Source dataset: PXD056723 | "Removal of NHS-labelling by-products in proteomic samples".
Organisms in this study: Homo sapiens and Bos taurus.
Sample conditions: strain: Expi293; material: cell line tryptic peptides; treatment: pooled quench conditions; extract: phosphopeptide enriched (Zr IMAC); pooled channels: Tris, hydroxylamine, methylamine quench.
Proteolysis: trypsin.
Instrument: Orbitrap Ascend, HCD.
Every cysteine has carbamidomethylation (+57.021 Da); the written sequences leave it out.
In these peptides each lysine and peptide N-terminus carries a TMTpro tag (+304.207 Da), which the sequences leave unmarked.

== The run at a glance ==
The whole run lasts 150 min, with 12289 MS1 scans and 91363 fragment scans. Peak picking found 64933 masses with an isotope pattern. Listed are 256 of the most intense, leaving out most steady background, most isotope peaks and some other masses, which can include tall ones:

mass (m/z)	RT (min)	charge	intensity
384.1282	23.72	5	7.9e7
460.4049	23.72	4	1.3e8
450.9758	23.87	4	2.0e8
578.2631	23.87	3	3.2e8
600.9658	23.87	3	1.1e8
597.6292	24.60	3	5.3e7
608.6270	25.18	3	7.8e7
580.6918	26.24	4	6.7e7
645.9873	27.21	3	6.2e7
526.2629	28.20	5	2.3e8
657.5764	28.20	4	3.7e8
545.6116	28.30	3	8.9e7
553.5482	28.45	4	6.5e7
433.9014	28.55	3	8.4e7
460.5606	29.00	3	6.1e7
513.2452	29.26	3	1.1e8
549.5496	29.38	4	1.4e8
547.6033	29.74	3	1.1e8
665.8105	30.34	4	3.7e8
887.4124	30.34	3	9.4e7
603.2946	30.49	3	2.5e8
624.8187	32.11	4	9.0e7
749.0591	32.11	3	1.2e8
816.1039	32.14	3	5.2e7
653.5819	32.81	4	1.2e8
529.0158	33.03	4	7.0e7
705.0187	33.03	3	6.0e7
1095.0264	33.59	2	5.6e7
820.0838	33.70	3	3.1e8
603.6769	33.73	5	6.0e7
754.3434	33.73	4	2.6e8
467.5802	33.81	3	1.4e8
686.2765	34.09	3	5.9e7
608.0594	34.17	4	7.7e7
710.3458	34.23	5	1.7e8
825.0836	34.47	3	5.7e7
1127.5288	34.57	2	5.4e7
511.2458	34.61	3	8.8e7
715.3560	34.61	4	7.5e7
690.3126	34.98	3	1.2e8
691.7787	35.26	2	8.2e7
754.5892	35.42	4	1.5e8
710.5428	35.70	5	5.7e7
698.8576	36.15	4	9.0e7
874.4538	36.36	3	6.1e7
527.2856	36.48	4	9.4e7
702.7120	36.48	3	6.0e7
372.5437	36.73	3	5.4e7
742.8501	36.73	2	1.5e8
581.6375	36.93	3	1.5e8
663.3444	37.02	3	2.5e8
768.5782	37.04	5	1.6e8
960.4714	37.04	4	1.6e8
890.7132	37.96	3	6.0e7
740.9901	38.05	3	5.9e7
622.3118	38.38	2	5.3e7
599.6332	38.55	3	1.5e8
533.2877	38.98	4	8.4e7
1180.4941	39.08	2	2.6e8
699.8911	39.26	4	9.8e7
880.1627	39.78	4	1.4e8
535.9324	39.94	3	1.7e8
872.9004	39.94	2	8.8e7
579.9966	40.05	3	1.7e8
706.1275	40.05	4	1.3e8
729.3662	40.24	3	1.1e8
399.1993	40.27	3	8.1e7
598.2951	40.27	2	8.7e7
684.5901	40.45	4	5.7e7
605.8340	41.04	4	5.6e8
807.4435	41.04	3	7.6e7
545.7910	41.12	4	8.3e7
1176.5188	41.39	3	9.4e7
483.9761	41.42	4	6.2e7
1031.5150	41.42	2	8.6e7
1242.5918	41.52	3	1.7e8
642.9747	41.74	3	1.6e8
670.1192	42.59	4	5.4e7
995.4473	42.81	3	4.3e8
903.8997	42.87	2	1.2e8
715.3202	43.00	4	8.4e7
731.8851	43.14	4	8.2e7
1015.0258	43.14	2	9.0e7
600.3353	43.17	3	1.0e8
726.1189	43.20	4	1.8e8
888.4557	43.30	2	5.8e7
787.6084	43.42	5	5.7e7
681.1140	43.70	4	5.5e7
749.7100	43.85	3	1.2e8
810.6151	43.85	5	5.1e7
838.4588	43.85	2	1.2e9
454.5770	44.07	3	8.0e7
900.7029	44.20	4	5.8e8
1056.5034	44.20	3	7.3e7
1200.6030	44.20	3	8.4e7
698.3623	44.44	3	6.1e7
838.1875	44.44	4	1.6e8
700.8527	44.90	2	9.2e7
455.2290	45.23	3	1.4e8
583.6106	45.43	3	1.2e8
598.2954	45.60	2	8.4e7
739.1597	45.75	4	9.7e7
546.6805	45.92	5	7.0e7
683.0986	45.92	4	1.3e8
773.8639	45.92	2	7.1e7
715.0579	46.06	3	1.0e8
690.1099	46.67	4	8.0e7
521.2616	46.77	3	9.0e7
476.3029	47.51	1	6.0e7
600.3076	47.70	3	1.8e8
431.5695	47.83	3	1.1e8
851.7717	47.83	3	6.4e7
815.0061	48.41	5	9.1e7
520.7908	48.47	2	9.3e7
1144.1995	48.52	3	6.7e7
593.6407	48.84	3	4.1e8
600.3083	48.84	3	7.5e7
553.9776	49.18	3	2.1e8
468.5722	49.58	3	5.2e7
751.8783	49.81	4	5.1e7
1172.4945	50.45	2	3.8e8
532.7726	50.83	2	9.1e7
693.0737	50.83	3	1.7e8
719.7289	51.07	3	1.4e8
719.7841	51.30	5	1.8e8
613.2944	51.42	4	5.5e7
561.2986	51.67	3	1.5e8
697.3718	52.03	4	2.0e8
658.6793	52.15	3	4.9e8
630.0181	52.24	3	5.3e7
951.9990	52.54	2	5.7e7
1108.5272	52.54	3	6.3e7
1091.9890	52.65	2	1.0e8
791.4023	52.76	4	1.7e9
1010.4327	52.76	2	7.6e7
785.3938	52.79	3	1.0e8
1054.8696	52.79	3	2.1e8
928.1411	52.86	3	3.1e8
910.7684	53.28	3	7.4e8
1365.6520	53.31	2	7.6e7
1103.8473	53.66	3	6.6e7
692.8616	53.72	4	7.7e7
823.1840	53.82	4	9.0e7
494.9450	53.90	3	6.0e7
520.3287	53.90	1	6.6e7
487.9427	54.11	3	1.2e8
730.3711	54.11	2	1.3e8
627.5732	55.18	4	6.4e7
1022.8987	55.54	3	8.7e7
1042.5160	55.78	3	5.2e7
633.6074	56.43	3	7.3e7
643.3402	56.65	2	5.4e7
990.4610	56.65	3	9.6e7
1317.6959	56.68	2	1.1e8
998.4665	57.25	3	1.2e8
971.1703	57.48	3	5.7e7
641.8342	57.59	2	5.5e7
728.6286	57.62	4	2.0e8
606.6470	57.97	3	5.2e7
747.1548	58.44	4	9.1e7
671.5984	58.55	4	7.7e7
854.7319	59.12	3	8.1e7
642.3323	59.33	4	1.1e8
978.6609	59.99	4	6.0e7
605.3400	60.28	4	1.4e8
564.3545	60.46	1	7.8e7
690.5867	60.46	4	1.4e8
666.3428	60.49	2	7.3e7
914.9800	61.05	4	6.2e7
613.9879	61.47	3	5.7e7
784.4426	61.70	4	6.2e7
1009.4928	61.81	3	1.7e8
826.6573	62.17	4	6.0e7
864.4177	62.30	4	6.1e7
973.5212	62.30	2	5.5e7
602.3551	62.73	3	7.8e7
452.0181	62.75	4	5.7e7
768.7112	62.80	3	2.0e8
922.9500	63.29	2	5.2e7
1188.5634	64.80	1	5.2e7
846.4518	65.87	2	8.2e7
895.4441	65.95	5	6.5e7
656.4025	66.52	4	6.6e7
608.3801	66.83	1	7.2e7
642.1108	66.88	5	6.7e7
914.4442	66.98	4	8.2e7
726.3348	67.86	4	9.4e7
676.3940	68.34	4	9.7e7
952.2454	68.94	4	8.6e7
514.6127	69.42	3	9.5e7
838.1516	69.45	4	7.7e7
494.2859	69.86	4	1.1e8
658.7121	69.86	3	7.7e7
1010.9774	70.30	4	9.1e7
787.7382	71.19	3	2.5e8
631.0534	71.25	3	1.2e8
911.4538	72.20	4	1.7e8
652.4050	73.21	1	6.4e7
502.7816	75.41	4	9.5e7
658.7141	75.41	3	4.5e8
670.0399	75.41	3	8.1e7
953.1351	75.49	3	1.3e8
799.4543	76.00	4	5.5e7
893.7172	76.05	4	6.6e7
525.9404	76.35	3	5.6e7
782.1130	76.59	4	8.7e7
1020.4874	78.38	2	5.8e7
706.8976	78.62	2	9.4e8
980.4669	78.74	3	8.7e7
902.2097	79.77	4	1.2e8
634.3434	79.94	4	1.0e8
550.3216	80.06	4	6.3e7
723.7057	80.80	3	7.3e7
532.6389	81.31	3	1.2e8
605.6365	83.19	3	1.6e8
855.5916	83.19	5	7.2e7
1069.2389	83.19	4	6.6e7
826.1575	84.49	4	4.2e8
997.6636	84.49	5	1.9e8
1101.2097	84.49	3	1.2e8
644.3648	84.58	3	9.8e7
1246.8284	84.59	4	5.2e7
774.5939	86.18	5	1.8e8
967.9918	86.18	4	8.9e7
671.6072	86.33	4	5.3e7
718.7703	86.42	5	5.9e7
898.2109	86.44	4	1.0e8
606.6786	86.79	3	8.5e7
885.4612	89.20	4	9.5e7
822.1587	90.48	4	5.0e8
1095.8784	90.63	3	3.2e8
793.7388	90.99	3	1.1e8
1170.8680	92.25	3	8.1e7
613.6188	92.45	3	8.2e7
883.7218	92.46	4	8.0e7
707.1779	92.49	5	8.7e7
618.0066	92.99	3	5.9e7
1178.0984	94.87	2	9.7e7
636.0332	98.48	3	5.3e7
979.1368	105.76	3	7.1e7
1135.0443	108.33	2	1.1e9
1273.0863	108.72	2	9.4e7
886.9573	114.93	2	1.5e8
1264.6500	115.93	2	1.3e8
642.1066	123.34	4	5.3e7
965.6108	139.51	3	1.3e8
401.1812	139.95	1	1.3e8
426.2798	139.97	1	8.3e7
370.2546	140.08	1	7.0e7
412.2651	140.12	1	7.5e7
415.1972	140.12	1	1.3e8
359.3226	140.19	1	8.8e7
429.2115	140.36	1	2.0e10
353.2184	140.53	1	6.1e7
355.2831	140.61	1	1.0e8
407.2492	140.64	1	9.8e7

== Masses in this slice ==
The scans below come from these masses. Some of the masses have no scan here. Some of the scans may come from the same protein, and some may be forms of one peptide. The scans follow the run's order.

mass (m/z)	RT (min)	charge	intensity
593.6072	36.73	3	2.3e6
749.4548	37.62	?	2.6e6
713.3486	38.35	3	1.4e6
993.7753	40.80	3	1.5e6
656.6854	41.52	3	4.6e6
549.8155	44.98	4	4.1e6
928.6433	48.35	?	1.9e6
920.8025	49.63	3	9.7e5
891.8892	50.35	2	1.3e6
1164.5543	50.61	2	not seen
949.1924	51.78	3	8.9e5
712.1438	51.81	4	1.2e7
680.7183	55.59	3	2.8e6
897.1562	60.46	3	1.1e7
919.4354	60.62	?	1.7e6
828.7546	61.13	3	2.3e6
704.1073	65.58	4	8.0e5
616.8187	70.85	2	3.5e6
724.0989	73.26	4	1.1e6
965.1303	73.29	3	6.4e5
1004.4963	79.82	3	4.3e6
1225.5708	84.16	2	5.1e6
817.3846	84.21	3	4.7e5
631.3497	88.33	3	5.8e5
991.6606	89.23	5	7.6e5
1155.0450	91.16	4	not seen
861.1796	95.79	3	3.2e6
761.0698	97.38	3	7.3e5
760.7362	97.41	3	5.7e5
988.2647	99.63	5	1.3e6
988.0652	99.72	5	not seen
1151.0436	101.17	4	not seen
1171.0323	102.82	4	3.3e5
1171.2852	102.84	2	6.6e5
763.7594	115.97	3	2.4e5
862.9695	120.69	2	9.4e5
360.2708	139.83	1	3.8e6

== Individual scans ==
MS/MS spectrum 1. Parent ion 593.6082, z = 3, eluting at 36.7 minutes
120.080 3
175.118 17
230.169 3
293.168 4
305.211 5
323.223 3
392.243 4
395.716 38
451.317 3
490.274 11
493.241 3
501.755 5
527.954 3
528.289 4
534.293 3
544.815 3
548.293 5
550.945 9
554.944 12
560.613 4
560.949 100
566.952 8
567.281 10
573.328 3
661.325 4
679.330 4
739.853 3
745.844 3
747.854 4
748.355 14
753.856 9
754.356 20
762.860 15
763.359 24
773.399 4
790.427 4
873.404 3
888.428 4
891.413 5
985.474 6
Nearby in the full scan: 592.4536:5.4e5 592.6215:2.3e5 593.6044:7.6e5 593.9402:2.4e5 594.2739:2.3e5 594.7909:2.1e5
Proposed sequence: SSS(ph)MPDSGRPAFR
Confidence in the match: weak
Alternatives: SS(ph)SMPDSGRPAFR, very weak
The doubt is over which residue is modified.
Source protein: Cyclin-dependent kinase 16 (CDK16, Q00536)
Peak assignments under the best match:
immonium F	120.080
y1	175.118
intact tag	305.211
b1	392.243
y7++	395.716
y4	490.274
y9-NH3++	493.241
y9++	501.755
b3-H3PO4	548.293
prec-H3PO4+++	560.949
y10++	567.281
b4-H3PO4	679.330
y7-NH3	773.399
y7	790.427
y8-NH3	888.428
b6-H3PO4	891.413
y9-NH3	985.474

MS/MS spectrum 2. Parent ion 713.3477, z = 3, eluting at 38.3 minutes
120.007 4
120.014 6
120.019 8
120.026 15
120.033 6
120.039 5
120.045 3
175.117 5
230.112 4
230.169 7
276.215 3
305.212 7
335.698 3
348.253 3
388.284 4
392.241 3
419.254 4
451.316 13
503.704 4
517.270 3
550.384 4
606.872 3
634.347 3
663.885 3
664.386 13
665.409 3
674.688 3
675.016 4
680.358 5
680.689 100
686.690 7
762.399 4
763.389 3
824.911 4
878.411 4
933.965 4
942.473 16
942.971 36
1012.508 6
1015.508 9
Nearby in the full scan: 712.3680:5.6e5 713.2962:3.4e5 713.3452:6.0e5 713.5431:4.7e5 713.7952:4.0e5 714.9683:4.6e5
Proposed sequence: SPS(ph)WQRPNQGVPSTGR
Confidence in the match: moderate
Alternatives: S(ph)PSWQRPNQGVPSTGR, very weak
The doubt is over which residue is modified.
Source protein: PDZ and LIM domain protein 5 (PDLIM5, Q96HC4)
Peak assignments under the best match:
y1	175.117
intact tag	305.212
b1	392.241
y5	517.270
prec-H3PO4+++	680.689
b11-H3PO4++	762.399
y15-H3PO4++	824.911
y10	1012.508

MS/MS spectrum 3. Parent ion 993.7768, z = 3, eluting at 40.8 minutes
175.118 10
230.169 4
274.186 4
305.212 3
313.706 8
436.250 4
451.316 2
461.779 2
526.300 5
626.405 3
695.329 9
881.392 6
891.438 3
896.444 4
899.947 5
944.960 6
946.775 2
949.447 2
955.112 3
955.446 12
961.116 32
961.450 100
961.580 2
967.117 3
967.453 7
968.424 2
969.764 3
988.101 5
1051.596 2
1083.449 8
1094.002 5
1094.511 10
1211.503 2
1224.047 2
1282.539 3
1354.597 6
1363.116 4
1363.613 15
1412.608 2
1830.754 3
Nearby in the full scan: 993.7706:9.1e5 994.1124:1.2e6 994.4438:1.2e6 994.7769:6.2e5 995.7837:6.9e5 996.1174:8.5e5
Proposed sequence: MGSDGESDQASATSSDEVQS(ph)PVRVR
Confidence in the match: very strong
Source protein: Cyclin-dependent kinase 16 (CDK16, Q00536)
Peak assignments:
y1	175.118
y2	274.186
intact tag	305.212
y5++	313.706
b1	436.250
y8-H3PO4++	461.779
y9-H3PO4++	526.300
y5	626.405
b4	695.329
b6	881.392
y17-H3PO4++	899.947
prec-H3PO4+++	961.116
prec-H3PO4+++ isotope	961.450
b7	968.424
prec-NH3+++	988.101
y9-H3PO4	1051.596
b8	1083.449
y21-H3PO4++	1094.002
y21-H3PO4++ isotope	1094.511
b9	1211.503
b10	1282.539
b16	1830.754

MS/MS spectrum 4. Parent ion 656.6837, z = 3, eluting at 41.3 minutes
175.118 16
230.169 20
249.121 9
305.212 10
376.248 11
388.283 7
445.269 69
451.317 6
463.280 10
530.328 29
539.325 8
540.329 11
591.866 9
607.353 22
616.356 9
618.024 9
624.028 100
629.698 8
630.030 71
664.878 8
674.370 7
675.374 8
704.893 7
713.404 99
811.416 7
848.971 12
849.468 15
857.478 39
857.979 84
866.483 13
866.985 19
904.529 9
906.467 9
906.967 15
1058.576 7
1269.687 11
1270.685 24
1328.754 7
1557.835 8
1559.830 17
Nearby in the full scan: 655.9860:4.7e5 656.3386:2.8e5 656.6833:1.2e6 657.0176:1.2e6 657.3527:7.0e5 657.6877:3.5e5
Proposed sequence: AS(ph)PPGDLQNPKR
Confidence in the match: very strong
Source protein: DNA fragmentation factor subunit alpha (DFFA, O00273)
Peak assignments:
y1	175.118
intact tag	305.212
b1	376.248
b2-H3PO4	445.269
y6++	530.328
y8-H2O++	607.353
y8++	616.356
prec-H3PO4+++	624.028
y9++	664.878
y10-NH3++	704.893
y10++	713.404
b6-H3PO4	811.416
y9	1328.754

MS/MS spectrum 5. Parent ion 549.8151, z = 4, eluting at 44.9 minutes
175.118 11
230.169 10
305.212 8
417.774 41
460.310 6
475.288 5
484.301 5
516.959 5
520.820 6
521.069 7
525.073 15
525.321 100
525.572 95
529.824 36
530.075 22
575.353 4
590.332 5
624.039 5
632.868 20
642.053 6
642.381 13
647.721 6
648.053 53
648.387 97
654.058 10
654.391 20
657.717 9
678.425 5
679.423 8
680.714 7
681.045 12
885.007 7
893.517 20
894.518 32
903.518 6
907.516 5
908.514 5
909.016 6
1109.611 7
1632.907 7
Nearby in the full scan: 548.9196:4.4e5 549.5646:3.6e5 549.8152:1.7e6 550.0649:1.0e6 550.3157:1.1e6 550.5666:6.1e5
Proposed sequence: KIS(ph)TEDINKR
Confidence in the match: strong
Source protein: Cyclin-dependent kinase 16 (CDK16, Q00536)
Peak assignments:
y1	175.118
intact tag	305.212
y4++	417.774
b3-H3PO4++	460.310
y5++	475.288
prec-H3PO4++++	525.321
prec-H3PO4++++ isotope	525.572
b5-H3PO4++	575.353
y7++	590.332
b6-H3PO4++	632.868

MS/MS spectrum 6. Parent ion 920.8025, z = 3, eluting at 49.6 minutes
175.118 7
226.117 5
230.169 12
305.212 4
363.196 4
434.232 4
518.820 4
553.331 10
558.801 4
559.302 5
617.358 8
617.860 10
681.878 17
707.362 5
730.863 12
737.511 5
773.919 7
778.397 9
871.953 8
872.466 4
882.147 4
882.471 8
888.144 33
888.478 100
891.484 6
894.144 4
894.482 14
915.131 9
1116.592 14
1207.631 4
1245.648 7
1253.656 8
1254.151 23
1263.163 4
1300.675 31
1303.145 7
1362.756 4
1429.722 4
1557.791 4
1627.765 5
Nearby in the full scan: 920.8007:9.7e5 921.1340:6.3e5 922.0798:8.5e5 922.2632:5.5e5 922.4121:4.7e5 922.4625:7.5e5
Proposed sequence: KANNS(ph)QEPSPQLASSVASTR
Confidence in the match: very strong
Source protein: PDZ and LIM domain protein 5 (PDLIM5, Q96HC4)
Peak assignments:
y1	175.118
int(PQ)	226.117
intact tag	305.212
y3	363.196
y4	434.232
b4++	518.820
b5-H3PO4++	553.331
y11++	558.801
b6-H3PO4++	617.358
b6-H3PO4++ isotope	617.860
b7-H3PO4++	681.878
y7	707.362
b7++	730.863
b1	737.511
b9-H3PO4++	773.919
y8	778.397
prec-H3PO4+++	888.144
prec-H3PO4+++ isotope	888.478
y9	891.484
prec-NH3+++	915.131
y11	1116.592
y13	1300.675
b7-H3PO4	1362.756
y14	1429.722
b8	1557.791
b9-NH3	1627.765

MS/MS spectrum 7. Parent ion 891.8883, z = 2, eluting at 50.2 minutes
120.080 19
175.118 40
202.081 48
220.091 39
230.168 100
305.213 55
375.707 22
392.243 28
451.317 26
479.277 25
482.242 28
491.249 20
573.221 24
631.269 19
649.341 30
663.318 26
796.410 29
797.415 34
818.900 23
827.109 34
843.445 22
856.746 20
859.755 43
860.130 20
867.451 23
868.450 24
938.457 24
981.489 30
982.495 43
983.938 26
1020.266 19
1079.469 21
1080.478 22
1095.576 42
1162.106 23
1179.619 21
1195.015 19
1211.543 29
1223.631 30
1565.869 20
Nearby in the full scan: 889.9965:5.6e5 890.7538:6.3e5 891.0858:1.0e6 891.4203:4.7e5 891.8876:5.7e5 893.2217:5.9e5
Proposed sequence: SSTS(ph)FANIQENSN
Confidence in the match: moderate
Alternatives: SST(ph)SFANIQENSN, very weak
The doubt is over which residue is modified.
Source protein: Osteopetrosis-associated transmembrane protein 1 (OSTM1, Q86WC4)
Peak assignments under the best match:
immonium F	120.080
y2-H2O	202.081
y2	220.091
intact tag	305.213
b1	392.243
b2	479.277
y5-H2O	573.221
b4-H3PO4	649.341
b5-H3PO4	796.410
b6-H3PO4	867.451
b6-H3PO4 isotope	868.450
b7-H3PO4	981.489
b7	1079.469
b7 isotope	1080.478

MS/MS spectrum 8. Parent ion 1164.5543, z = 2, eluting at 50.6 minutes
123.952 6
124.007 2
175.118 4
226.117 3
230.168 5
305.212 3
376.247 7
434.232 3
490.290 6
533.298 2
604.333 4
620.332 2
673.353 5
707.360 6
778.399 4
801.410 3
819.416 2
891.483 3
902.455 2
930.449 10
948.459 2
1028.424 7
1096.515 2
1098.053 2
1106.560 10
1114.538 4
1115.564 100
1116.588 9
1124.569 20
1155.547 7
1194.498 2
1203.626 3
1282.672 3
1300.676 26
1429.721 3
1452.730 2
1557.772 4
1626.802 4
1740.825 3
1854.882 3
Against scan 6, this peptide measures about 432.29 Da lighter. Shared peaks include that scan's y1, y4, y7, y8, y9, y11, y13 and y14.
Proposed sequence: ANNS(ph)QEPSPQLASSVASTR
Confidence in the match: very strong
Source protein: PDZ and LIM domain protein 5 (PDLIM5, Q96HC4)
Peak assignments:
y1	175.118
int(PQ)	226.117
intact tag	305.212
b1	376.247
y4	434.232
b2	490.290
y5	533.298
b3	604.333
y6	620.332
b4-H3PO4	673.353
y7	707.360
y8	778.399
b5-H3PO4	801.410
y9	891.483
b6-H3PO4	930.449
b6	1028.424
b8-H3PO4	1114.538
prec-H3PO4++	1115.564
y11	1116.588
prec-H2O++	1155.547
b8-H2O	1194.498
y12	1203.626
y13-H2O	1282.672
y13	1300.676
y14	1429.721
b11-H3PO4	1452.730
y15	1557.772
y16-H3PO4	1626.802
y17-H3PO4	1740.825
y18-H3PO4	1854.882

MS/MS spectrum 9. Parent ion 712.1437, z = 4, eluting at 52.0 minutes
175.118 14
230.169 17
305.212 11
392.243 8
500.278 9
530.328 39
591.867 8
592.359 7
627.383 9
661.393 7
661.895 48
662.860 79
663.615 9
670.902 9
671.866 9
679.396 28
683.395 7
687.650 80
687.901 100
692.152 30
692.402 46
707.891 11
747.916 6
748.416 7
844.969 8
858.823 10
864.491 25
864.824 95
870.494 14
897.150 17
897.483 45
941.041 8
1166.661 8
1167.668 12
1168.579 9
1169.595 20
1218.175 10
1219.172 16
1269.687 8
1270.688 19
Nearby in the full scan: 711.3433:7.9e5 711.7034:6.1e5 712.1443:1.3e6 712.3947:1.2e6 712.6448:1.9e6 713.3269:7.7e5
Proposed sequence: SISASKAS(ph)PPGDLQNPKR
Confidence in the match: strong
Source protein: DNA fragmentation factor subunit alpha (DFFA, O00273)
Peak assignments:
y1	175.118
intact tag	305.212
b1	392.243
y6++	530.328
b6++	591.867
b3	592.359
b7++	627.383
b8-H3PO4++	661.895
prec-H3PO4++++	687.650
prec-H3PO4++++ isotope	687.901
prec-NH3++++	707.891
y11-H3PO4++	747.916
y11-H3PO4++ isotope	748.416
b12-H3PO4++	844.969

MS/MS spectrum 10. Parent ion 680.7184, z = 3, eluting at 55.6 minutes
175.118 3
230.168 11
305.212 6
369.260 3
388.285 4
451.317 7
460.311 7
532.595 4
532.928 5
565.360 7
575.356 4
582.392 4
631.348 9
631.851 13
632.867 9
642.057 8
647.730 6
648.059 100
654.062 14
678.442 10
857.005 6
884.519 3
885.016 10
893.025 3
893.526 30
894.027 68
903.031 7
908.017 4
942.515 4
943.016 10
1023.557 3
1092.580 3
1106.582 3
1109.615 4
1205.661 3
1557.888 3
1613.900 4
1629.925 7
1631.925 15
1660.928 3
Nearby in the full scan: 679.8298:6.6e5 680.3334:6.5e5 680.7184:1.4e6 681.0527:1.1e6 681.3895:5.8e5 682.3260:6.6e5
Proposed sequence: KIS(ph)TEDINK
Confidence in the match: very strong
Source protein: Cyclin-dependent kinase 16 (CDK16, Q00536)
Peak assignments:
intact tag	305.212
b1++	369.260
y1	451.317
b3-H3PO4++	460.311
y2	565.360
b5-H3PO4++	575.356
b6-H3PO4++	632.867
prec-H3PO4+++	648.059
y3	678.442
y6	1023.557
y7-H3PO4	1092.580
y8-H3PO4	1205.661

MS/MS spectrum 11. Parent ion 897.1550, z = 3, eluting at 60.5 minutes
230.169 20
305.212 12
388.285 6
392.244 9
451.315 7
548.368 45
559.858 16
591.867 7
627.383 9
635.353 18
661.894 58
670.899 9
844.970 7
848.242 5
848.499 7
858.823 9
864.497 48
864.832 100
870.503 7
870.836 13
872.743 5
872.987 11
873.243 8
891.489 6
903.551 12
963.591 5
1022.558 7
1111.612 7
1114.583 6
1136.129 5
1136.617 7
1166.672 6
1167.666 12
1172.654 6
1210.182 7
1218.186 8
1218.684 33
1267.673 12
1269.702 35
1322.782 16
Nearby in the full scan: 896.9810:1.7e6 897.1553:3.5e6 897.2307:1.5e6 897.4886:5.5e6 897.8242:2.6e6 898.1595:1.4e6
Compared with scan 9, this peptide measures about 156.10 Da lighter. Recurring here: that scan's b1, b6++ and b7++.
Proposed sequence: SISASKAS(ph)PPGDLQNPK
Confidence in the match: very strong
Source protein: DNA fragmentation factor subunit alpha (DFFA, O00273)
Peak assignments:
intact tag	305.212
b1	392.244
y1	451.315
y2	548.368
b6++	591.867
b7++	627.383
y9++	635.353
b8-H3PO4++	661.894
b12-H3PO4++	844.970
prec-H3PO4+++	864.497
prec-H3PO4+++ isotope	864.832
prec-NH3+++	891.489
y5	903.551
b15-H3PO4++	1022.558
y8	1172.654
y9	1269.702
b8-H3PO4	1322.782

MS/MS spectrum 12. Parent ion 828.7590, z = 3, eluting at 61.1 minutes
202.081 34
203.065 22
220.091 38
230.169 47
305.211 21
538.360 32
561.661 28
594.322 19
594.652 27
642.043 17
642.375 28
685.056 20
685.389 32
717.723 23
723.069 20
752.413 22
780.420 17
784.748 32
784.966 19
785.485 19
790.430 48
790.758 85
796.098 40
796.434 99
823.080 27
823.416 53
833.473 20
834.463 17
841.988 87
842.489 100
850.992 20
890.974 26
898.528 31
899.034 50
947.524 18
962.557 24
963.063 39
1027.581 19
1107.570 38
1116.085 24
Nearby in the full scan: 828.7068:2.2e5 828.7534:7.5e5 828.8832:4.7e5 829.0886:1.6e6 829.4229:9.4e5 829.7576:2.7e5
Proposed sequence: RLKS(ph)STSFANIQENSN
Confidence in the match: weak
Alternatives: RLKSSTS(ph)FANIQENSN, very weak; RLKSS(ph)TSFANIQENSN, very weak; RLKSST(ph)SFANIQENSN, very weak
The doubt is over which residue is modified.
Source protein: Osteopetrosis-associated transmembrane protein 1 (OSTM1, Q86WC4)
Peak assignments under the best match:
y2-H2O	202.081
y2-NH3	203.065
y2	220.091
b4-H3PO4++	538.360
b9-H3PO4++	784.966
prec-H3PO4+++	796.098
prec-H3PO4+++ isotope	796.434
prec-NH3+++	823.080
prec-NH3+++ isotope	823.416
b10-H3PO4++	841.988
b10-H3PO4++ isotope	842.489
b10++	890.974
b11-H3PO4++	898.528
b11-H3PO4++ isotope	899.034
b11++	947.524
b12-H3PO4++	962.557
b12-H3PO4++ isotope	963.063

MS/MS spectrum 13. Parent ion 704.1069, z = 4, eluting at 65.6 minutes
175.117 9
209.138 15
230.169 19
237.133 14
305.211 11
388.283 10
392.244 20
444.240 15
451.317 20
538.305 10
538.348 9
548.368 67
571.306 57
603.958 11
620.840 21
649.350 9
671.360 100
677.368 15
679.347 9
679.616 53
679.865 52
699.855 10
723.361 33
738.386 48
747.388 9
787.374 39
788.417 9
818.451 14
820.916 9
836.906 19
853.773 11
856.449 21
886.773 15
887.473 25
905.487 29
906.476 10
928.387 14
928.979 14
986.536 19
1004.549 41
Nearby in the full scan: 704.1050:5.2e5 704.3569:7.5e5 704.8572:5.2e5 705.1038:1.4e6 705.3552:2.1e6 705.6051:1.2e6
Proposed sequence: SPSEISVHVGIDDTSRNS(ph)PK
Confidence in the match: moderate
Alternatives: SPSEISVHVGIDDTS(ph)RNSPK, very weak; SPSEISVHVGIDDT(ph)SRNSPK, very weak
The doubt is over which residue is modified.
Source protein: Copper-transporting ATPase 1 (ATP7A, Q04656)
Peak assignments under the best match:
int(VH-CO)	209.138
int(VH)	237.133
intact tag	305.211
b1	392.244
y1	451.317
y7-H3PO4++	538.305
y2	548.368
b8++	571.306
y13+++	603.958
b9++	620.840
b10++	649.350
prec-H3PO4++++	679.616
prec-H3PO4++++ isotope	679.865
prec-NH3++++	699.855
y11-H3PO4++	738.386
y11++	787.374
b5	818.451
b13++	820.916
y12++	836.906
y13-H3PO4++	856.449
b6-H2O	887.473
b6	905.487
b7-H2O	986.536
b7	1004.549

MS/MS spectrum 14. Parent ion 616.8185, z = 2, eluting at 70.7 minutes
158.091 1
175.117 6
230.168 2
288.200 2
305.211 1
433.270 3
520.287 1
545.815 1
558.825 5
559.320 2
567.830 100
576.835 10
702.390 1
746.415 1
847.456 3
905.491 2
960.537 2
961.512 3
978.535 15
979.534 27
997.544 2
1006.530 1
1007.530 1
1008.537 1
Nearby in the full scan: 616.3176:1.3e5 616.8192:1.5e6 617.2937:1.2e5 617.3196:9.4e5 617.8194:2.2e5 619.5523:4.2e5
Proposed sequence: QLS(ph)MTLR
Confidence in the match: strong
Source protein: Cyclin-dependent kinase 16 (CDK16, Q00536)
Peak assignments:
y1-NH3	158.091
y1	175.117
y2	288.200
b1	433.270
y4	520.287
prec-H3PO4++	567.830
y6-H3PO4	702.390
b4-H3PO4	746.415
b5-H3PO4	847.456
b6-H3PO4	960.537

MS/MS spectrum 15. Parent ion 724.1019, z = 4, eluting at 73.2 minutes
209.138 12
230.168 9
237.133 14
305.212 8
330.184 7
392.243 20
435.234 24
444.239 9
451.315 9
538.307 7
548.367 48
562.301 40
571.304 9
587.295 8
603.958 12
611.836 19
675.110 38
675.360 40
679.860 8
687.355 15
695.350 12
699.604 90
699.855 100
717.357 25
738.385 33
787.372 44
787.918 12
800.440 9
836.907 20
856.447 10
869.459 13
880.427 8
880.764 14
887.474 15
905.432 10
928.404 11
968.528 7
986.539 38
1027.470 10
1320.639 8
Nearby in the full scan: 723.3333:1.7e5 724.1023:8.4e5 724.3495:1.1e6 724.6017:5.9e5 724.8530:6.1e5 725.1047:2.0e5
Proposed sequence: SPS(ph)EISVHVGIDDTSRNS(ph)PK
Confidence in the match: moderate
Alternatives: SPS(ph)EISVHVGIDDTS(ph)RNSPK, very weak; SPS(ph)EISVHVGIDDT(ph)SRNSPK, very weak
The doubt is over which residue is modified.
Source protein: Copper-transporting ATPase 1 (ATP7A, Q04656)
Peak assignments under the best match:
int(VH-CO)	209.138
int(VH)	237.133
intact tag	305.212
b1	392.243
y1	451.315
y7-H3PO4++	538.307
y2	548.367
b8-H3PO4++	562.301
y7++	587.295
y13+++	603.958
b9-H3PO4++	611.836
b4-H3PO4	687.355
prec-H3PO4++++	699.604
prec-H3PO4++++ isotope	699.855
y11-H3PO4++	738.385
y11++	787.372
y12-H3PO4++	787.918
b5-H3PO4	800.440
y12++	836.907
y13-H3PO4++	856.447
b6-H3PO4	887.474
y13++	905.432
b7-H3PO4	986.539
b9	1320.639

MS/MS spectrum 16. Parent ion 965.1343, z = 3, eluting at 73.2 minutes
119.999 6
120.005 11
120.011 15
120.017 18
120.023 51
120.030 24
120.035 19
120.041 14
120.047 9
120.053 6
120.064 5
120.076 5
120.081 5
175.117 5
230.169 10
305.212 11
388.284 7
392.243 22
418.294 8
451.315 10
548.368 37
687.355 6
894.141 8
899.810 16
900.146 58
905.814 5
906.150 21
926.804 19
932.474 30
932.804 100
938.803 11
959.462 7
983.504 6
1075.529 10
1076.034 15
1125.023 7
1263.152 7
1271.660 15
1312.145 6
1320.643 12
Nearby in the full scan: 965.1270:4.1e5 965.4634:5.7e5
Proposed sequence: SPS(ph)EISVHVGIDDTSRNS(ph)PK
Confidence in the match: weak
Alternatives: SPSEIS(ph)VHVGIDDTSRNS(ph)PK, very weak; SPS(ph)EISVHVGIDDTS(ph)RNSPK, very weak; SPS(ph)EIS(ph)VHVGIDDTSRNSPK, very weak
The doubt is over which residue is modified.
Source protein: Copper-transporting ATPase 1 (ATP7A, Q04656), if the peptide is right
Peak assignments under the best match:
intact tag	305.212
b1	392.243
y1	451.315
y2	548.368
b4-H3PO4	687.355
prec-H3PO4+++	932.474
prec-NH3+++	959.462
b9	1320.643

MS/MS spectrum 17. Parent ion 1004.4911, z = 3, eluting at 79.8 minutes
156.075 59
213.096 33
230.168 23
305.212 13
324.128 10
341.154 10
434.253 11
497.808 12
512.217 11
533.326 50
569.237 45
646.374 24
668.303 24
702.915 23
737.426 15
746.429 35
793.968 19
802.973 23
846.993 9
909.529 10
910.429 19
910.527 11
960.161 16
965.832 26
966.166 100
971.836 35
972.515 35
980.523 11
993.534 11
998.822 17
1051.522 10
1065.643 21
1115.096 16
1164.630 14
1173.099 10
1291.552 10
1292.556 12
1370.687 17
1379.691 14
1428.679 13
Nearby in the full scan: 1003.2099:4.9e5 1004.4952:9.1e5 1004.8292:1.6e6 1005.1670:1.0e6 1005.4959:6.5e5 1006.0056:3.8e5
Proposed sequence: EKQAPELSLSS(ph)QDLEVGGNQGH
Confidence in the match: weak
Alternatives: EKQAPELSLS(ph)SQDLEVGGNQGH, very weak; EKQAPELS(ph)LSSQDLEVGGNQGH, very weak
The doubt is over which residue is modified.
Source protein: a variant or close relative of DNA fragmentation factor subunit alpha (DFFA, O00273)
Peak assignments under the best match:
y1	156.075
y2	213.096
intact tag	305.212
y3-NH3	324.128
y3	341.154
b1	434.253
b3++	497.808
y5	512.217
b4++	533.326
y6	569.237
b6++	646.374
y7	668.303
b7++	702.915
b8-H2O++	737.426
b8++	746.429
b9-H2O++	793.968
b9++	802.973
y9	910.429
prec-H3PO4+++	971.836
prec-NH3+++	998.822
b13++	1051.522
b4	1065.643

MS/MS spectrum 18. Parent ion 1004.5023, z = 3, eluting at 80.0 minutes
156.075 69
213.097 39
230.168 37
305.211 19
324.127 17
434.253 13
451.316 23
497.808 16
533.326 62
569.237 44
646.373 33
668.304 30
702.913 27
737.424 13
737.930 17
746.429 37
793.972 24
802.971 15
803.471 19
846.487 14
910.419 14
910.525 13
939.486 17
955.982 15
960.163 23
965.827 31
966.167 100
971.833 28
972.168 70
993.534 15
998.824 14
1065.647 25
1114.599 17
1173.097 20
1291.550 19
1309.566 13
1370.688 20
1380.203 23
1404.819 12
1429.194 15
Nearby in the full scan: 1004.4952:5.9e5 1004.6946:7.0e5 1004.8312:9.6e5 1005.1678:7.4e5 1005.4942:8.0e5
Proposed sequence: EKQAPELSLSS(ph)QDLEVGGNQGH
Confidence in the match: strong
Alternatives: EKQAPELSLS(ph)SQDLEVGGNQGH, very weak
The doubt is over which residue is modified.
Source protein: a variant or close relative of DNA fragmentation factor subunit alpha (DFFA, O00273)
Peak assignments under the best match:
y1	156.075
y2	213.097
intact tag	305.211
y3-NH3	324.127
b1	434.253
b3++	497.808
b4++	533.326
y6	569.237
b6++	646.373
y7	668.304
b7++	702.913
b8-H2O++	737.424
b8-H2O++ isotope	737.930
b8++	746.429
b9-H2O++	793.972
b9++	802.971
b9++ isotope	803.471
b10++	846.487
prec-H3PO4+++	971.833
prec-H3PO4+++ isotope	972.168
prec-NH3+++	998.824
b4	1065.647
y13-H3PO4	1309.566
b7	1404.819

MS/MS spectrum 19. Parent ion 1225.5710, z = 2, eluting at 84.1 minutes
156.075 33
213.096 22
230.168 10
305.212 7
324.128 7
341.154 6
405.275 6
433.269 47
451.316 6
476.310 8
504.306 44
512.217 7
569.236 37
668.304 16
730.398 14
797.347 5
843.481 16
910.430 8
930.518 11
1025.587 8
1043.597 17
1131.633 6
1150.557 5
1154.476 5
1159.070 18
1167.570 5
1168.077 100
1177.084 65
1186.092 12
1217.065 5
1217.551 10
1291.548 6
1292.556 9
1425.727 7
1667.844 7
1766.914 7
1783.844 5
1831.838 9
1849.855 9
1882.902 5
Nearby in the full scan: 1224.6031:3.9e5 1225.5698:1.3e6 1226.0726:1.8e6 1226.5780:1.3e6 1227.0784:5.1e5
Relative to scan 18, the neutral mass is about 561.36 Da lighter. Shared peaks include scan 18's y1, y2, y6 and y7. Shifted by that mass: scan 18's b7 to 843.481 (b5 here).
Proposed sequence: QAPELSLSS(ph)QDLEVGGNQGH
Confidence in the match: weak
Alternatives: QAPELSLS(ph)SQDLEVGGNQGH, weak
The doubt is over which residue is modified.
Source protein: a variant or close relative of DNA fragmentation factor subunit alpha (DFFA, O00273)
Peak assignments under the best match:
y1	156.075
y2	213.096
intact tag	305.212
y3-NH3	324.128
y3	341.154
a1	405.275
b1	433.269
a2	476.310
b2	504.306
y5	512.217
y6	569.236
y7	668.304
b4	730.398
y8	797.347
b5	843.481
y9	910.430
b6	930.518
b7-H2O	1025.587
b7	1043.597
prec-NH3++	1217.065

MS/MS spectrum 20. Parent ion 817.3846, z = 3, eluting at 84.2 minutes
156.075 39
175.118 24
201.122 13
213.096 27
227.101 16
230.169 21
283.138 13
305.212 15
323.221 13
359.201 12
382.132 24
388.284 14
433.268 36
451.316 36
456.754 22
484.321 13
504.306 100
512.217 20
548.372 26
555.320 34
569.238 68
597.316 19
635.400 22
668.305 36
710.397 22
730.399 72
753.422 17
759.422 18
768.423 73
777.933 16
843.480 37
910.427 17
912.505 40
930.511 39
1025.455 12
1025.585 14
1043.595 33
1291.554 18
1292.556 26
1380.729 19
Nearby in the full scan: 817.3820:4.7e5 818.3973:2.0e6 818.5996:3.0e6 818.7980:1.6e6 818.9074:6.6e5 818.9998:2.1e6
Against scan 18, this peptide measures about 561.35 Da lighter. The peaks in common include scan 18's y1, y2, y6 and y7. Shifted by that mass: scan 18's b4 to 504.306 (b2 here), b7 to 843.480 (b5 here).
Proposed sequence: QAPELSLSS(ph)QDLEVGGNQGH
Confidence in the match: weak
Alternatives: QAPELSLS(ph)SQDLEVGGNQGH, weak
The doubt is over which residue is modified.
Source protein: a variant or close relative of DNA fragmentation factor subunit alpha (DFFA, O00273)
Peak assignments under the best match:
y1	156.075
int(LS)	201.122
y2	213.096
int(PE)	227.101
intact tag	305.212
b1	433.268
b2	504.306
y5	512.217
y6	569.238
y7	668.305
b4	730.399
b5	843.480
y9	910.427
b6-H2O	912.505
b6	930.511
y10	1025.455
b7-H2O	1025.585
b7	1043.595

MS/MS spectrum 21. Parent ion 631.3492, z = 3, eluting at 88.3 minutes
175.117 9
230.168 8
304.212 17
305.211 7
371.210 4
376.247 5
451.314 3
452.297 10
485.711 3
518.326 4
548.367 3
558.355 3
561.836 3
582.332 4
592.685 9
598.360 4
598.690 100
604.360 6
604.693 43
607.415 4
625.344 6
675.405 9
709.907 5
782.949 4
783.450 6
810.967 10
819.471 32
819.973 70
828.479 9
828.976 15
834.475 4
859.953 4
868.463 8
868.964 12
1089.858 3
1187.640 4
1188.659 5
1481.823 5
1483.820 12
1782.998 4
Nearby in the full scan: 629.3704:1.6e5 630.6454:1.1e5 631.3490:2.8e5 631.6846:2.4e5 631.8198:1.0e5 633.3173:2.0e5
Proposed sequence: AS(ph)INSLLSDKR
Confidence in the match: strong
Alternatives: ASINS(ph)LLSDKR, very weak
The doubt is over which residue is modified.
Source protein: Copper-transporting ATPase 1 (ATP7A, Q04656)
Peak assignments under the best match:
y1	175.117
y2++	304.212
intact tag	305.211
b1	376.247
y6++	518.326
b3-H3PO4	558.355
y7++	561.836
prec-H3PO4+++	598.690
y2	607.415
prec-H2O+++	625.344
y9++	675.405
y10-H3PO4++	709.907
b9-H3PO4	1187.640

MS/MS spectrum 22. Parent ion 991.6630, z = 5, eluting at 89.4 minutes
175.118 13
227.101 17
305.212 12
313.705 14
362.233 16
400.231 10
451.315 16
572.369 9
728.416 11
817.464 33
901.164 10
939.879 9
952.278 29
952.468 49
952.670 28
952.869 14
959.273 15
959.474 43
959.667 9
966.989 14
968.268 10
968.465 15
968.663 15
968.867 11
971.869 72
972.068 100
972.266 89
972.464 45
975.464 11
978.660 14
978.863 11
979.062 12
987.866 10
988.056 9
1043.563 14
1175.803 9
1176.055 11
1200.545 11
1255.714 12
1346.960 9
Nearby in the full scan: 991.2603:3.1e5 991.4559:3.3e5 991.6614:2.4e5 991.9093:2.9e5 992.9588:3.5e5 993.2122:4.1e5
Proposed sequence: GPLSSAPEIVHEDLKM(ox)GS(ph)DGESDQASATSSDEVQS(ph)PVRVR picked at isotope +2
Confidence in the match: very weak
Alternatives: GPLSSAPEIVHEDLKM(ox)GSDGES(ph)DQASATSSDEVQS(ph)PVRVR picked at isotope +2, very weak; GPLSSAPEIVHEDLKM(ox)GSDGESDQAS(ph)ATSSDEVQS(ph)PVRVR picked at isotope +2, very weak; GPLSSAPEIVHEDLKM(ox)GSDGESDQASATSS(ph)DEVQS(ph)PVRVR picked at isotope +2, very weak
The doubt is over which residue is modified.
Source protein: Cyclin-dependent kinase 16 (CDK16, Q00536), if the peptide is right
Peak assignments under the best match:
y1	175.118
intact tag	305.212
y5++	313.705
b1	362.233
b3	572.369
b5-H2O	728.416
b6	817.464
prec-NH3^5	987.866
b8	1043.563
b10	1255.714

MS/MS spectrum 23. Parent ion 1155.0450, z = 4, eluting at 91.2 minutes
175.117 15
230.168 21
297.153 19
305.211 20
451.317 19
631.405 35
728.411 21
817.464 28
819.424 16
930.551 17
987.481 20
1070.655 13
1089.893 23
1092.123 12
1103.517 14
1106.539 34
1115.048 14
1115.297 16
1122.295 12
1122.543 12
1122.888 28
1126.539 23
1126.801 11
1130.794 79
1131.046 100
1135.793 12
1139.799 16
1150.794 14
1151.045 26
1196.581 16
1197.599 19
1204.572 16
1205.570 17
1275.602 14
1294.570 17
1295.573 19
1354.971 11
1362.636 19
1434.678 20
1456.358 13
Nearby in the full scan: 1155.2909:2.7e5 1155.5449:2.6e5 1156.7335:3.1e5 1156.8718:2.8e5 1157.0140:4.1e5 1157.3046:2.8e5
Proposed sequence: GPLSSAPEIVHEDLKM(ox)GSDGES(ph)DQASATSSDEVQSPVR
Confidence in the match: very weak
Alternatives: GPLSSAPEIVHEDLKM(ox)GS(ph)DGESDQASATSSDEVQSPVR, very weak
The doubt is over which residue is modified.
Source protein: Cyclin-dependent kinase 16 (CDK16, Q00536), if the peptide is right
Peak assignments under the best match:
y1	175.117
intact tag	305.211
b5-H2O	728.411
b6	817.464
y10	1103.517
y11	1204.572
y11 isotope	1205.570
y12	1275.602
y13	1362.636

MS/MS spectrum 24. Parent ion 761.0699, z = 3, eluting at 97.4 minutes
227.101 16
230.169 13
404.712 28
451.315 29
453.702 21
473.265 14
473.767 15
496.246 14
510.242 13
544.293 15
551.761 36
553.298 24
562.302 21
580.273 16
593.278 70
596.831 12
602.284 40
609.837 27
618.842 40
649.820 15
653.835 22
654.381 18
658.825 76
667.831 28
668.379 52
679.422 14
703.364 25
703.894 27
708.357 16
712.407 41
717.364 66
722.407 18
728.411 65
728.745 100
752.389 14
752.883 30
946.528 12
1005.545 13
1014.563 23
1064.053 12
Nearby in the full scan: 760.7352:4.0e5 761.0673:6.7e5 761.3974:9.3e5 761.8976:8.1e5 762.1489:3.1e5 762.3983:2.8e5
Proposed sequence: no confident match

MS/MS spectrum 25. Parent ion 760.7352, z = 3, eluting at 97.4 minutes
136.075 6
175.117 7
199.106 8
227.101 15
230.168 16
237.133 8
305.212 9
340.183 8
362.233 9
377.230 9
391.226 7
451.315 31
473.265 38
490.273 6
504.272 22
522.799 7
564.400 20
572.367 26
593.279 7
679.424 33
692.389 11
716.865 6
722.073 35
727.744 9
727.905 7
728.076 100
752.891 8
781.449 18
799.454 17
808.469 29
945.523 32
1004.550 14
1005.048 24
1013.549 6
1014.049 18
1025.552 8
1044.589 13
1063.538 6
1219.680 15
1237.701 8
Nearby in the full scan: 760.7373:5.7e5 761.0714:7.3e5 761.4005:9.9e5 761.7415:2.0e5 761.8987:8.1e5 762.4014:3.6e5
Proposed sequence: GPLSS(ph)APEIVHEDLK
Confidence in the match: moderate
Alternatives: GPLS(ph)SAPEIVHEDLK, very weak
The doubt is over which residue is modified.
Source protein: Cyclin-dependent kinase 16 (CDK16, Q00536)
Peak assignments under the best match:
int(PE-CO)	199.106
int(PE)	227.101
int(VH)	237.133
intact tag	305.212
int(PEI)	340.183
b1	362.233
y1	451.315
y5++	473.265
y6++	522.799
y2	564.400
b3	572.367
y3	679.424
y9++	692.389
y10++	727.905
prec-H3PO4+++	728.076
b6-H3PO4	799.454
y4	808.469
y5	945.523
b8-H3PO4	1025.552
y6	1044.589
b10-H3PO4	1237.701

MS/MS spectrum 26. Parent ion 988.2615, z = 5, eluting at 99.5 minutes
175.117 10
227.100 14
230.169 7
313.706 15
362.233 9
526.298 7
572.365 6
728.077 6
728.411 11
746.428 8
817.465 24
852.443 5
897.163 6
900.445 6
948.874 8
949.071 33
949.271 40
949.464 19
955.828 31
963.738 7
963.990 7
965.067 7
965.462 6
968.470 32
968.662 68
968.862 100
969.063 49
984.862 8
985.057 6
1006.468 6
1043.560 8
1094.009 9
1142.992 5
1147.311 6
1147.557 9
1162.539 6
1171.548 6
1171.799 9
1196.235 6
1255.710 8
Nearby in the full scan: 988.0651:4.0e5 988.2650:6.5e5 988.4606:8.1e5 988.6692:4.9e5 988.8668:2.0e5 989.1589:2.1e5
Proposed sequence: GPLSSAPEIVHEDLKMGS(ph)DGESDQASATSSDEVQS(ph)PVRVR picked at isotope +1
Confidence in the match: weak
Alternatives: GPLSSAPEIVHEDLKMGSDGES(ph)DQASATSSDEVQS(ph)PVRVR picked at isotope +1, very weak; GPLSSAPEIVHEDLKMGSDGESDQAS(ph)ATSSDEVQS(ph)PVRVR picked at isotope +1, very weak
The doubt is over which residue is modified.
Source protein: Cyclin-dependent kinase 16 (CDK16, Q00536), if the peptide is right
Peak assignments under the best match:
y1	175.117
y5++	313.706
b1	362.233
y9-H3PO4++	526.298
b3	572.365
b15+++	728.077
b15+++ isotope	728.411
b5	746.428
b6	817.465
prec-H3PO4^5	968.470
b8	1043.560
y21-H3PO4++	1094.009
y21++	1142.992
b10	1255.710

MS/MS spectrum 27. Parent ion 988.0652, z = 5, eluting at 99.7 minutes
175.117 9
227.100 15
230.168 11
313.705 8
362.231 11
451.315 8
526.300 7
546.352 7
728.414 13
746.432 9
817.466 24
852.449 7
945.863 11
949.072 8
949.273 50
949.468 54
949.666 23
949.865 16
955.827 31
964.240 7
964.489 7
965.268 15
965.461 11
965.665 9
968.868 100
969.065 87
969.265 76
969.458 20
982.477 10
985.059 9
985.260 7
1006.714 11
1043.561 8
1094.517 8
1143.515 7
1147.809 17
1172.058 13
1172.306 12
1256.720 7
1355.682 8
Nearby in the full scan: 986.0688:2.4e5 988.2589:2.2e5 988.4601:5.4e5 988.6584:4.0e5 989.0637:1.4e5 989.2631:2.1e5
Proposed sequence: GPLSSAPEIVHEDLKMGS(ph)DGESDQASATSSDEVQS(ph)PVRVR
Confidence in the match: very weak
Alternatives: GPLSSAPEIVHEDLKMGSDGES(ph)DQASATSSDEVQS(ph)PVRVR, very weak; GPLSSAPEIVHEDLKMGSDGESDQAS(ph)ATSSDEVQS(ph)PVRVR, very weak; GPLSSAPEIVHEDLKMGSDGESDQASATS(ph)SDEVQS(ph)PVRVR, very weak
The doubt is over which residue is modified.
Source protein: Cyclin-dependent kinase 16 (CDK16, Q00536), if the peptide is right
Peak assignments under the best match:
y1	175.117
y5++	313.705
b1	362.231
y9-H3PO4++	526.300
b5-H2O	728.414
b5	746.432
b6	817.466
b8	1043.561

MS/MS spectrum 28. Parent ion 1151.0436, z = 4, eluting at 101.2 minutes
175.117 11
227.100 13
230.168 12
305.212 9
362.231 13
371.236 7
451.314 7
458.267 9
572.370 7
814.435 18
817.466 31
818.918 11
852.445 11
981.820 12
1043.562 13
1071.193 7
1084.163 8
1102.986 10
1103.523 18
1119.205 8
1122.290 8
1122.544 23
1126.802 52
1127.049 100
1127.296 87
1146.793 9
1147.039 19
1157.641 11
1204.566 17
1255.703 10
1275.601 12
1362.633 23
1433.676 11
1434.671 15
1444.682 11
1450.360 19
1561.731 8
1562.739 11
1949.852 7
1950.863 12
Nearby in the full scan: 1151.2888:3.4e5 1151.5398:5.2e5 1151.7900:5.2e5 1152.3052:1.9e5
Proposed sequence: GPLSSAPEIVHEDLKMGS(ph)DGESDQASATSSDEVQSPVR
Confidence in the match: moderate
Alternatives: GPLSSAPEIVHEDLKMGSDGES(ph)DQASATSSDEVQSPVR, very weak
The doubt is over which residue is modified.
Source protein: Cyclin-dependent kinase 16 (CDK16, Q00536)
Peak assignments under the best match:
y1	175.117
intact tag	305.212
b1	362.231
y3	371.236
y4	458.267
b3	572.370
y7	814.435
b6	817.466
b13++	818.918
b8	1043.562
y10	1103.523
prec-NH3++++	1146.793
prec-NH3++++ isotope	1147.039
y11	1204.566
b10	1255.703
y12	1275.601
y13	1362.633
y14	1433.676
y14 isotope	1434.671
y15	1561.731
y15 isotope	1562.739
y19	1949.852
y19 isotope	1950.863

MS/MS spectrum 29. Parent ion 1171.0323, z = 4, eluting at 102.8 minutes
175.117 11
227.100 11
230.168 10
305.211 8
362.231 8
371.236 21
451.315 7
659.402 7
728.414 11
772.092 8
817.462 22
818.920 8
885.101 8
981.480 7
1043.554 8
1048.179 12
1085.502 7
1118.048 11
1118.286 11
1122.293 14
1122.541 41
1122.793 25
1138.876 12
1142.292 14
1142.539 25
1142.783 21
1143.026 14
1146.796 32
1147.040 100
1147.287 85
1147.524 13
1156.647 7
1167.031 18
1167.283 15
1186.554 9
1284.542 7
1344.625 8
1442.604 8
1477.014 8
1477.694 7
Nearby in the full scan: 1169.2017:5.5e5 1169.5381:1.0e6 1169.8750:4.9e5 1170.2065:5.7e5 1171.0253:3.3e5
Proposed sequence: GPLSSAPEIVHEDLKMGS(ph)DGESDQASATSSDEVQS(ph)PVR
Confidence in the match: very weak
Alternatives: GPLSSAPEIVHEDLKMGSDGES(ph)DQASATSSDEVQS(ph)PVR, very weak
The doubt is over which residue is modified.
Source protein: Cyclin-dependent kinase 16 (CDK16, Q00536), if the peptide is right
Peak assignments under the best match:
y1	175.117
intact tag	305.211
b1	362.231
y3	371.236
b4	659.402
b5-H2O	728.414
b6	817.462
b13++	818.920
b8	1043.554
y10-H3PO4	1085.502
y28+++	1142.783
b9	1156.647
y11-H3PO4	1186.554
y11	1284.542
y13-H3PO4	1344.625
y13	1442.604

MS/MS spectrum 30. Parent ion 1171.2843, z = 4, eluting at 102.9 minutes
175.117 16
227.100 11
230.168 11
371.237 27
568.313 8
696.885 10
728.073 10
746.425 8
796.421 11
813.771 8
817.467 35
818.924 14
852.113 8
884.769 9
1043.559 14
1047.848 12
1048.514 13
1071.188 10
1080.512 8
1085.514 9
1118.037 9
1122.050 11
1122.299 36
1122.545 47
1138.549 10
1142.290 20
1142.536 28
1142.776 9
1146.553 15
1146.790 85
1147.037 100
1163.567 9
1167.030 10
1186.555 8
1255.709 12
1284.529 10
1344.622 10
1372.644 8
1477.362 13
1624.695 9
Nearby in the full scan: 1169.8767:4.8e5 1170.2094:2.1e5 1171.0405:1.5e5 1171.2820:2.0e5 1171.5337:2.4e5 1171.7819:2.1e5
Proposed sequence: GPLSSAPEIVHEDLKMGS(ph)DGESDQASATSSDEVQS(ph)PVR picked at isotope +1
Confidence in the match: weak
Alternatives: GPLSSAPEIVHEDLKMGSDGES(ph)DQASATSSDEVQS(ph)PVR picked at isotope +1, weak; GPLSSAPEIVHEDLKMGSDGESDQAS(ph)ATSSDEVQS(ph)PVR picked at isotope +1, very weak
The doubt is over which residue is modified.
Source protein: Cyclin-dependent kinase 16 (CDK16, Q00536)
Peak assignments under the best match:
y1	175.117
y3	371.237
y5-H3PO4	568.313
b11++	696.885
b15+++	728.073
b5	746.425
y7-H3PO4	796.421
b6	817.467
b13++	818.924
b19+++	884.769
b8	1043.559
b25+++	1080.512
y10-H3PO4	1085.514
prec-H3PO4++++	1146.553
y11-H3PO4	1186.555
b10	1255.709
y11	1284.529
y13-H3PO4	1344.622

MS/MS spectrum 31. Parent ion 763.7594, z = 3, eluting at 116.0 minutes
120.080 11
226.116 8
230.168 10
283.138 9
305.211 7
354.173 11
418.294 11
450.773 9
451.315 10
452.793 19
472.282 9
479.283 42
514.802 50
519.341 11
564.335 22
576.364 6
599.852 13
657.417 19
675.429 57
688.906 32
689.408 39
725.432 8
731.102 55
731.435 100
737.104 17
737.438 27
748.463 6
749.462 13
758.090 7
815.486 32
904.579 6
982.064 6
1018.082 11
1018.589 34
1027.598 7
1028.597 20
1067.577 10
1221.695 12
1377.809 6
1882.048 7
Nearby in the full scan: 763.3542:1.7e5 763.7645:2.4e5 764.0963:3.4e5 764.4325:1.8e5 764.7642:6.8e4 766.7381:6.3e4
Proposed sequence: LTLNS(ph)PIFDKPLSR
Confidence in the match: strong
Source protein: Cyclin-dependent kinase 16 (CDK16, Q00536)
Peak assignments:
immonium F	120.080
intact tag	305.211
b1	418.294
y5++	452.793
y4	472.282
b2	519.341
y9++	688.906
y9++ isotope	689.408
prec-H3PO4+++	731.102
prec-H3PO4+++ isotope	731.435
prec-NH3+++	758.090
b5-H3PO4	815.486
y5	904.579

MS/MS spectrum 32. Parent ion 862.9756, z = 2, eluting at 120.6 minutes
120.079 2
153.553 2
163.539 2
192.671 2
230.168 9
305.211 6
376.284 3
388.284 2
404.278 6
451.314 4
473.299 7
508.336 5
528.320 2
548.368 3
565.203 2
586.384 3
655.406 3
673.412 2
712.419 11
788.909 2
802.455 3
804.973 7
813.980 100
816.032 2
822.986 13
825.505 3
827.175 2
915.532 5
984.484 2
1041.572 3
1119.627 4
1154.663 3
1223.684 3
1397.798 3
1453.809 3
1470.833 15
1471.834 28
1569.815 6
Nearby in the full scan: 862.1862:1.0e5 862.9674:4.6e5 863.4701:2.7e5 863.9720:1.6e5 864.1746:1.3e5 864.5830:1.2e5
Proposed sequence: VS(ph)LSEIGFGK
Confidence in the match: very strong
Source protein: Cyclin-dependent kinase 16 (CDK16, Q00536)
Peak assignments:
immonium F	120.079
intact tag	305.211
a1	376.284
b1	404.278
y1	451.314
b2-H3PO4	473.299
y2	508.336
b3-H3PO4	586.384
y3	655.406
b4-H3PO4	673.412
y4	712.419
b5-H3PO4	802.455
prec-H3PO4++	813.980
y5	825.505
b6-H3PO4	915.532
y7	1041.572
b8-H3PO4	1119.627
y8	1154.663
y9-H3PO4	1223.684

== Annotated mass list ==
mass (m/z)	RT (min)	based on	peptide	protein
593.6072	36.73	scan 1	SSS(ph)MPDSGRPAFR (site uncertain)	CDK16
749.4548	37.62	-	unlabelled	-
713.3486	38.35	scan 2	SPS(ph)WQRPNQGVPSTGR (site uncertain)	PDLIM5
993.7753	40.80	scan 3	MGSDGESDQASATSSDEVQS(ph)PVRVR	CDK16
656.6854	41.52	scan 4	AS(ph)PPGDLQNPKR	DFFA
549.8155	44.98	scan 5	KIS(ph)TEDINKR	CDK16
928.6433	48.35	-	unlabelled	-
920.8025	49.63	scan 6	KANNS(ph)QEPSPQLASSVASTR	PDLIM5
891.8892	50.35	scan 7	SSTS(ph)FANIQENSN (site uncertain)	OSTM1
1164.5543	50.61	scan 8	ANNS(ph)QEPSPQLASSVASTR	PDLIM5
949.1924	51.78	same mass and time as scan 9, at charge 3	SISASKAS(ph)PPGDLQNPKR	DFFA
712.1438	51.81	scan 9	SISASKAS(ph)PPGDLQNPKR	DFFA
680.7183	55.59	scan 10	KIS(ph)TEDINK	CDK16
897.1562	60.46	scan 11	SISASKAS(ph)PPGDLQNPK	DFFA
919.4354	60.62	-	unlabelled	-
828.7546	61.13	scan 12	RLKS(ph)STSFANIQENSN (site uncertain)	OSTM1
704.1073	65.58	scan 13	SPSEISVHVGIDDTSRNS(ph)PK (site uncertain)	ATP7A
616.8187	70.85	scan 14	QLS(ph)MTLR	CDK16
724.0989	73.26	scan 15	SPS(ph)EISVHVGIDDTSRNS(ph)PK (site uncertain)	ATP7A
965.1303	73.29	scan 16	SPS(ph)EISVHVGIDDTSRNS(ph)PK (only a guess)	ATP7A, if the peptide is right
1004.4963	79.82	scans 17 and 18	EKQAPELSLSS(ph)QDLEVGGNQGH (site uncertain)	a variant or close relative of DFFA
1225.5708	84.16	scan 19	QAPELSLSS(ph)QDLEVGGNQGH (site uncertain)	a variant or close relative of DFFA
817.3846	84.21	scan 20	QAPELSLSS(ph)QDLEVGGNQGH (site uncertain)	a variant or close relative of DFFA
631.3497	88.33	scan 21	AS(ph)INSLLSDKR (site uncertain)	ATP7A
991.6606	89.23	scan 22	GPLSSAPEIVHEDLKM(ox)GS(ph)DGESDQASATSSDEVQS(ph)PVRVR picked at isotope +2 (only a guess)	CDK16, if the peptide is right
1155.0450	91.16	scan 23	GPLSSAPEIVHEDLKM(ox)GSDGES(ph)DQASATSSDEVQSPVR (only a guess)	CDK16, if the peptide is right
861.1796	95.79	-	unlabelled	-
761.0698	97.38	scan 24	unlabelled	-
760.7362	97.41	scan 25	GPLSS(ph)APEIVHEDLK (site uncertain)	CDK16
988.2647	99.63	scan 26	GPLSSAPEIVHEDLKMGS(ph)DGESDQASATSSDEVQS(ph)PVRVR picked at isotope +1 (uncertain)	CDK16, if the peptide is right
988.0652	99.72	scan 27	GPLSSAPEIVHEDLKMGS(ph)DGESDQASATSSDEVQS(ph)PVRVR (only a guess)	CDK16, if the peptide is right
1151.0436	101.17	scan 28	GPLSSAPEIVHEDLKMGS(ph)DGESDQASATSSDEVQSPVR (site uncertain)	CDK16
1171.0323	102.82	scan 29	GPLSSAPEIVHEDLKMGS(ph)DGESDQASATSSDEVQS(ph)PVR (only a guess)	CDK16, if the peptide is right
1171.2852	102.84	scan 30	GPLSSAPEIVHEDLKMGS(ph)DGESDQASATSSDEVQS(ph)PVR picked at isotope +1 (site uncertain)	CDK16
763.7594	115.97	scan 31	LTLNS(ph)PIFDKPLSR	CDK16
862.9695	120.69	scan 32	VS(ph)LSEIGFGK	CDK16
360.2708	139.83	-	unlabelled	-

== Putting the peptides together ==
- Scans 1, 3, 5, 10, 14, 25, 28, 30, 31 and 32: 9 peptides of Cyclin-dependent kinase 16 (CDK16, Q00536). These scans cover residues 10-16, 61-100, 108-117, 134-147, 152-161 and 478-490 of its 496 residues. Scans 22, 23, 26, 27 and 29 may belong here too.
- Scans 2, 6 and 8: 3 peptides of PDZ and LIM domain protein 5 (PDLIM5, Q96HC4). These scans cover residues 305-324 and 360-375 of its 596 residues.
- Scans 4, 9, 11, 17, 18, 19 and 20: 5 peptides of DNA fragmentation factor subunit alpha (DFFA, O00273) or of its close relatives.
- Scans 7 and 12: 2 peptides of Osteopetrosis-associated transmembrane protein 1 (OSTM1, Q86WC4). These scans cover residues 319-334 of its 334 residues.
- Scans 13, 15 and 21: 2 peptides of Copper-transporting ATPase 1 (ATP7A, Q04656). These scans cover residues 1430-1449 and 1462-1472 of its 1500 residues. Scan 16 may belong here too.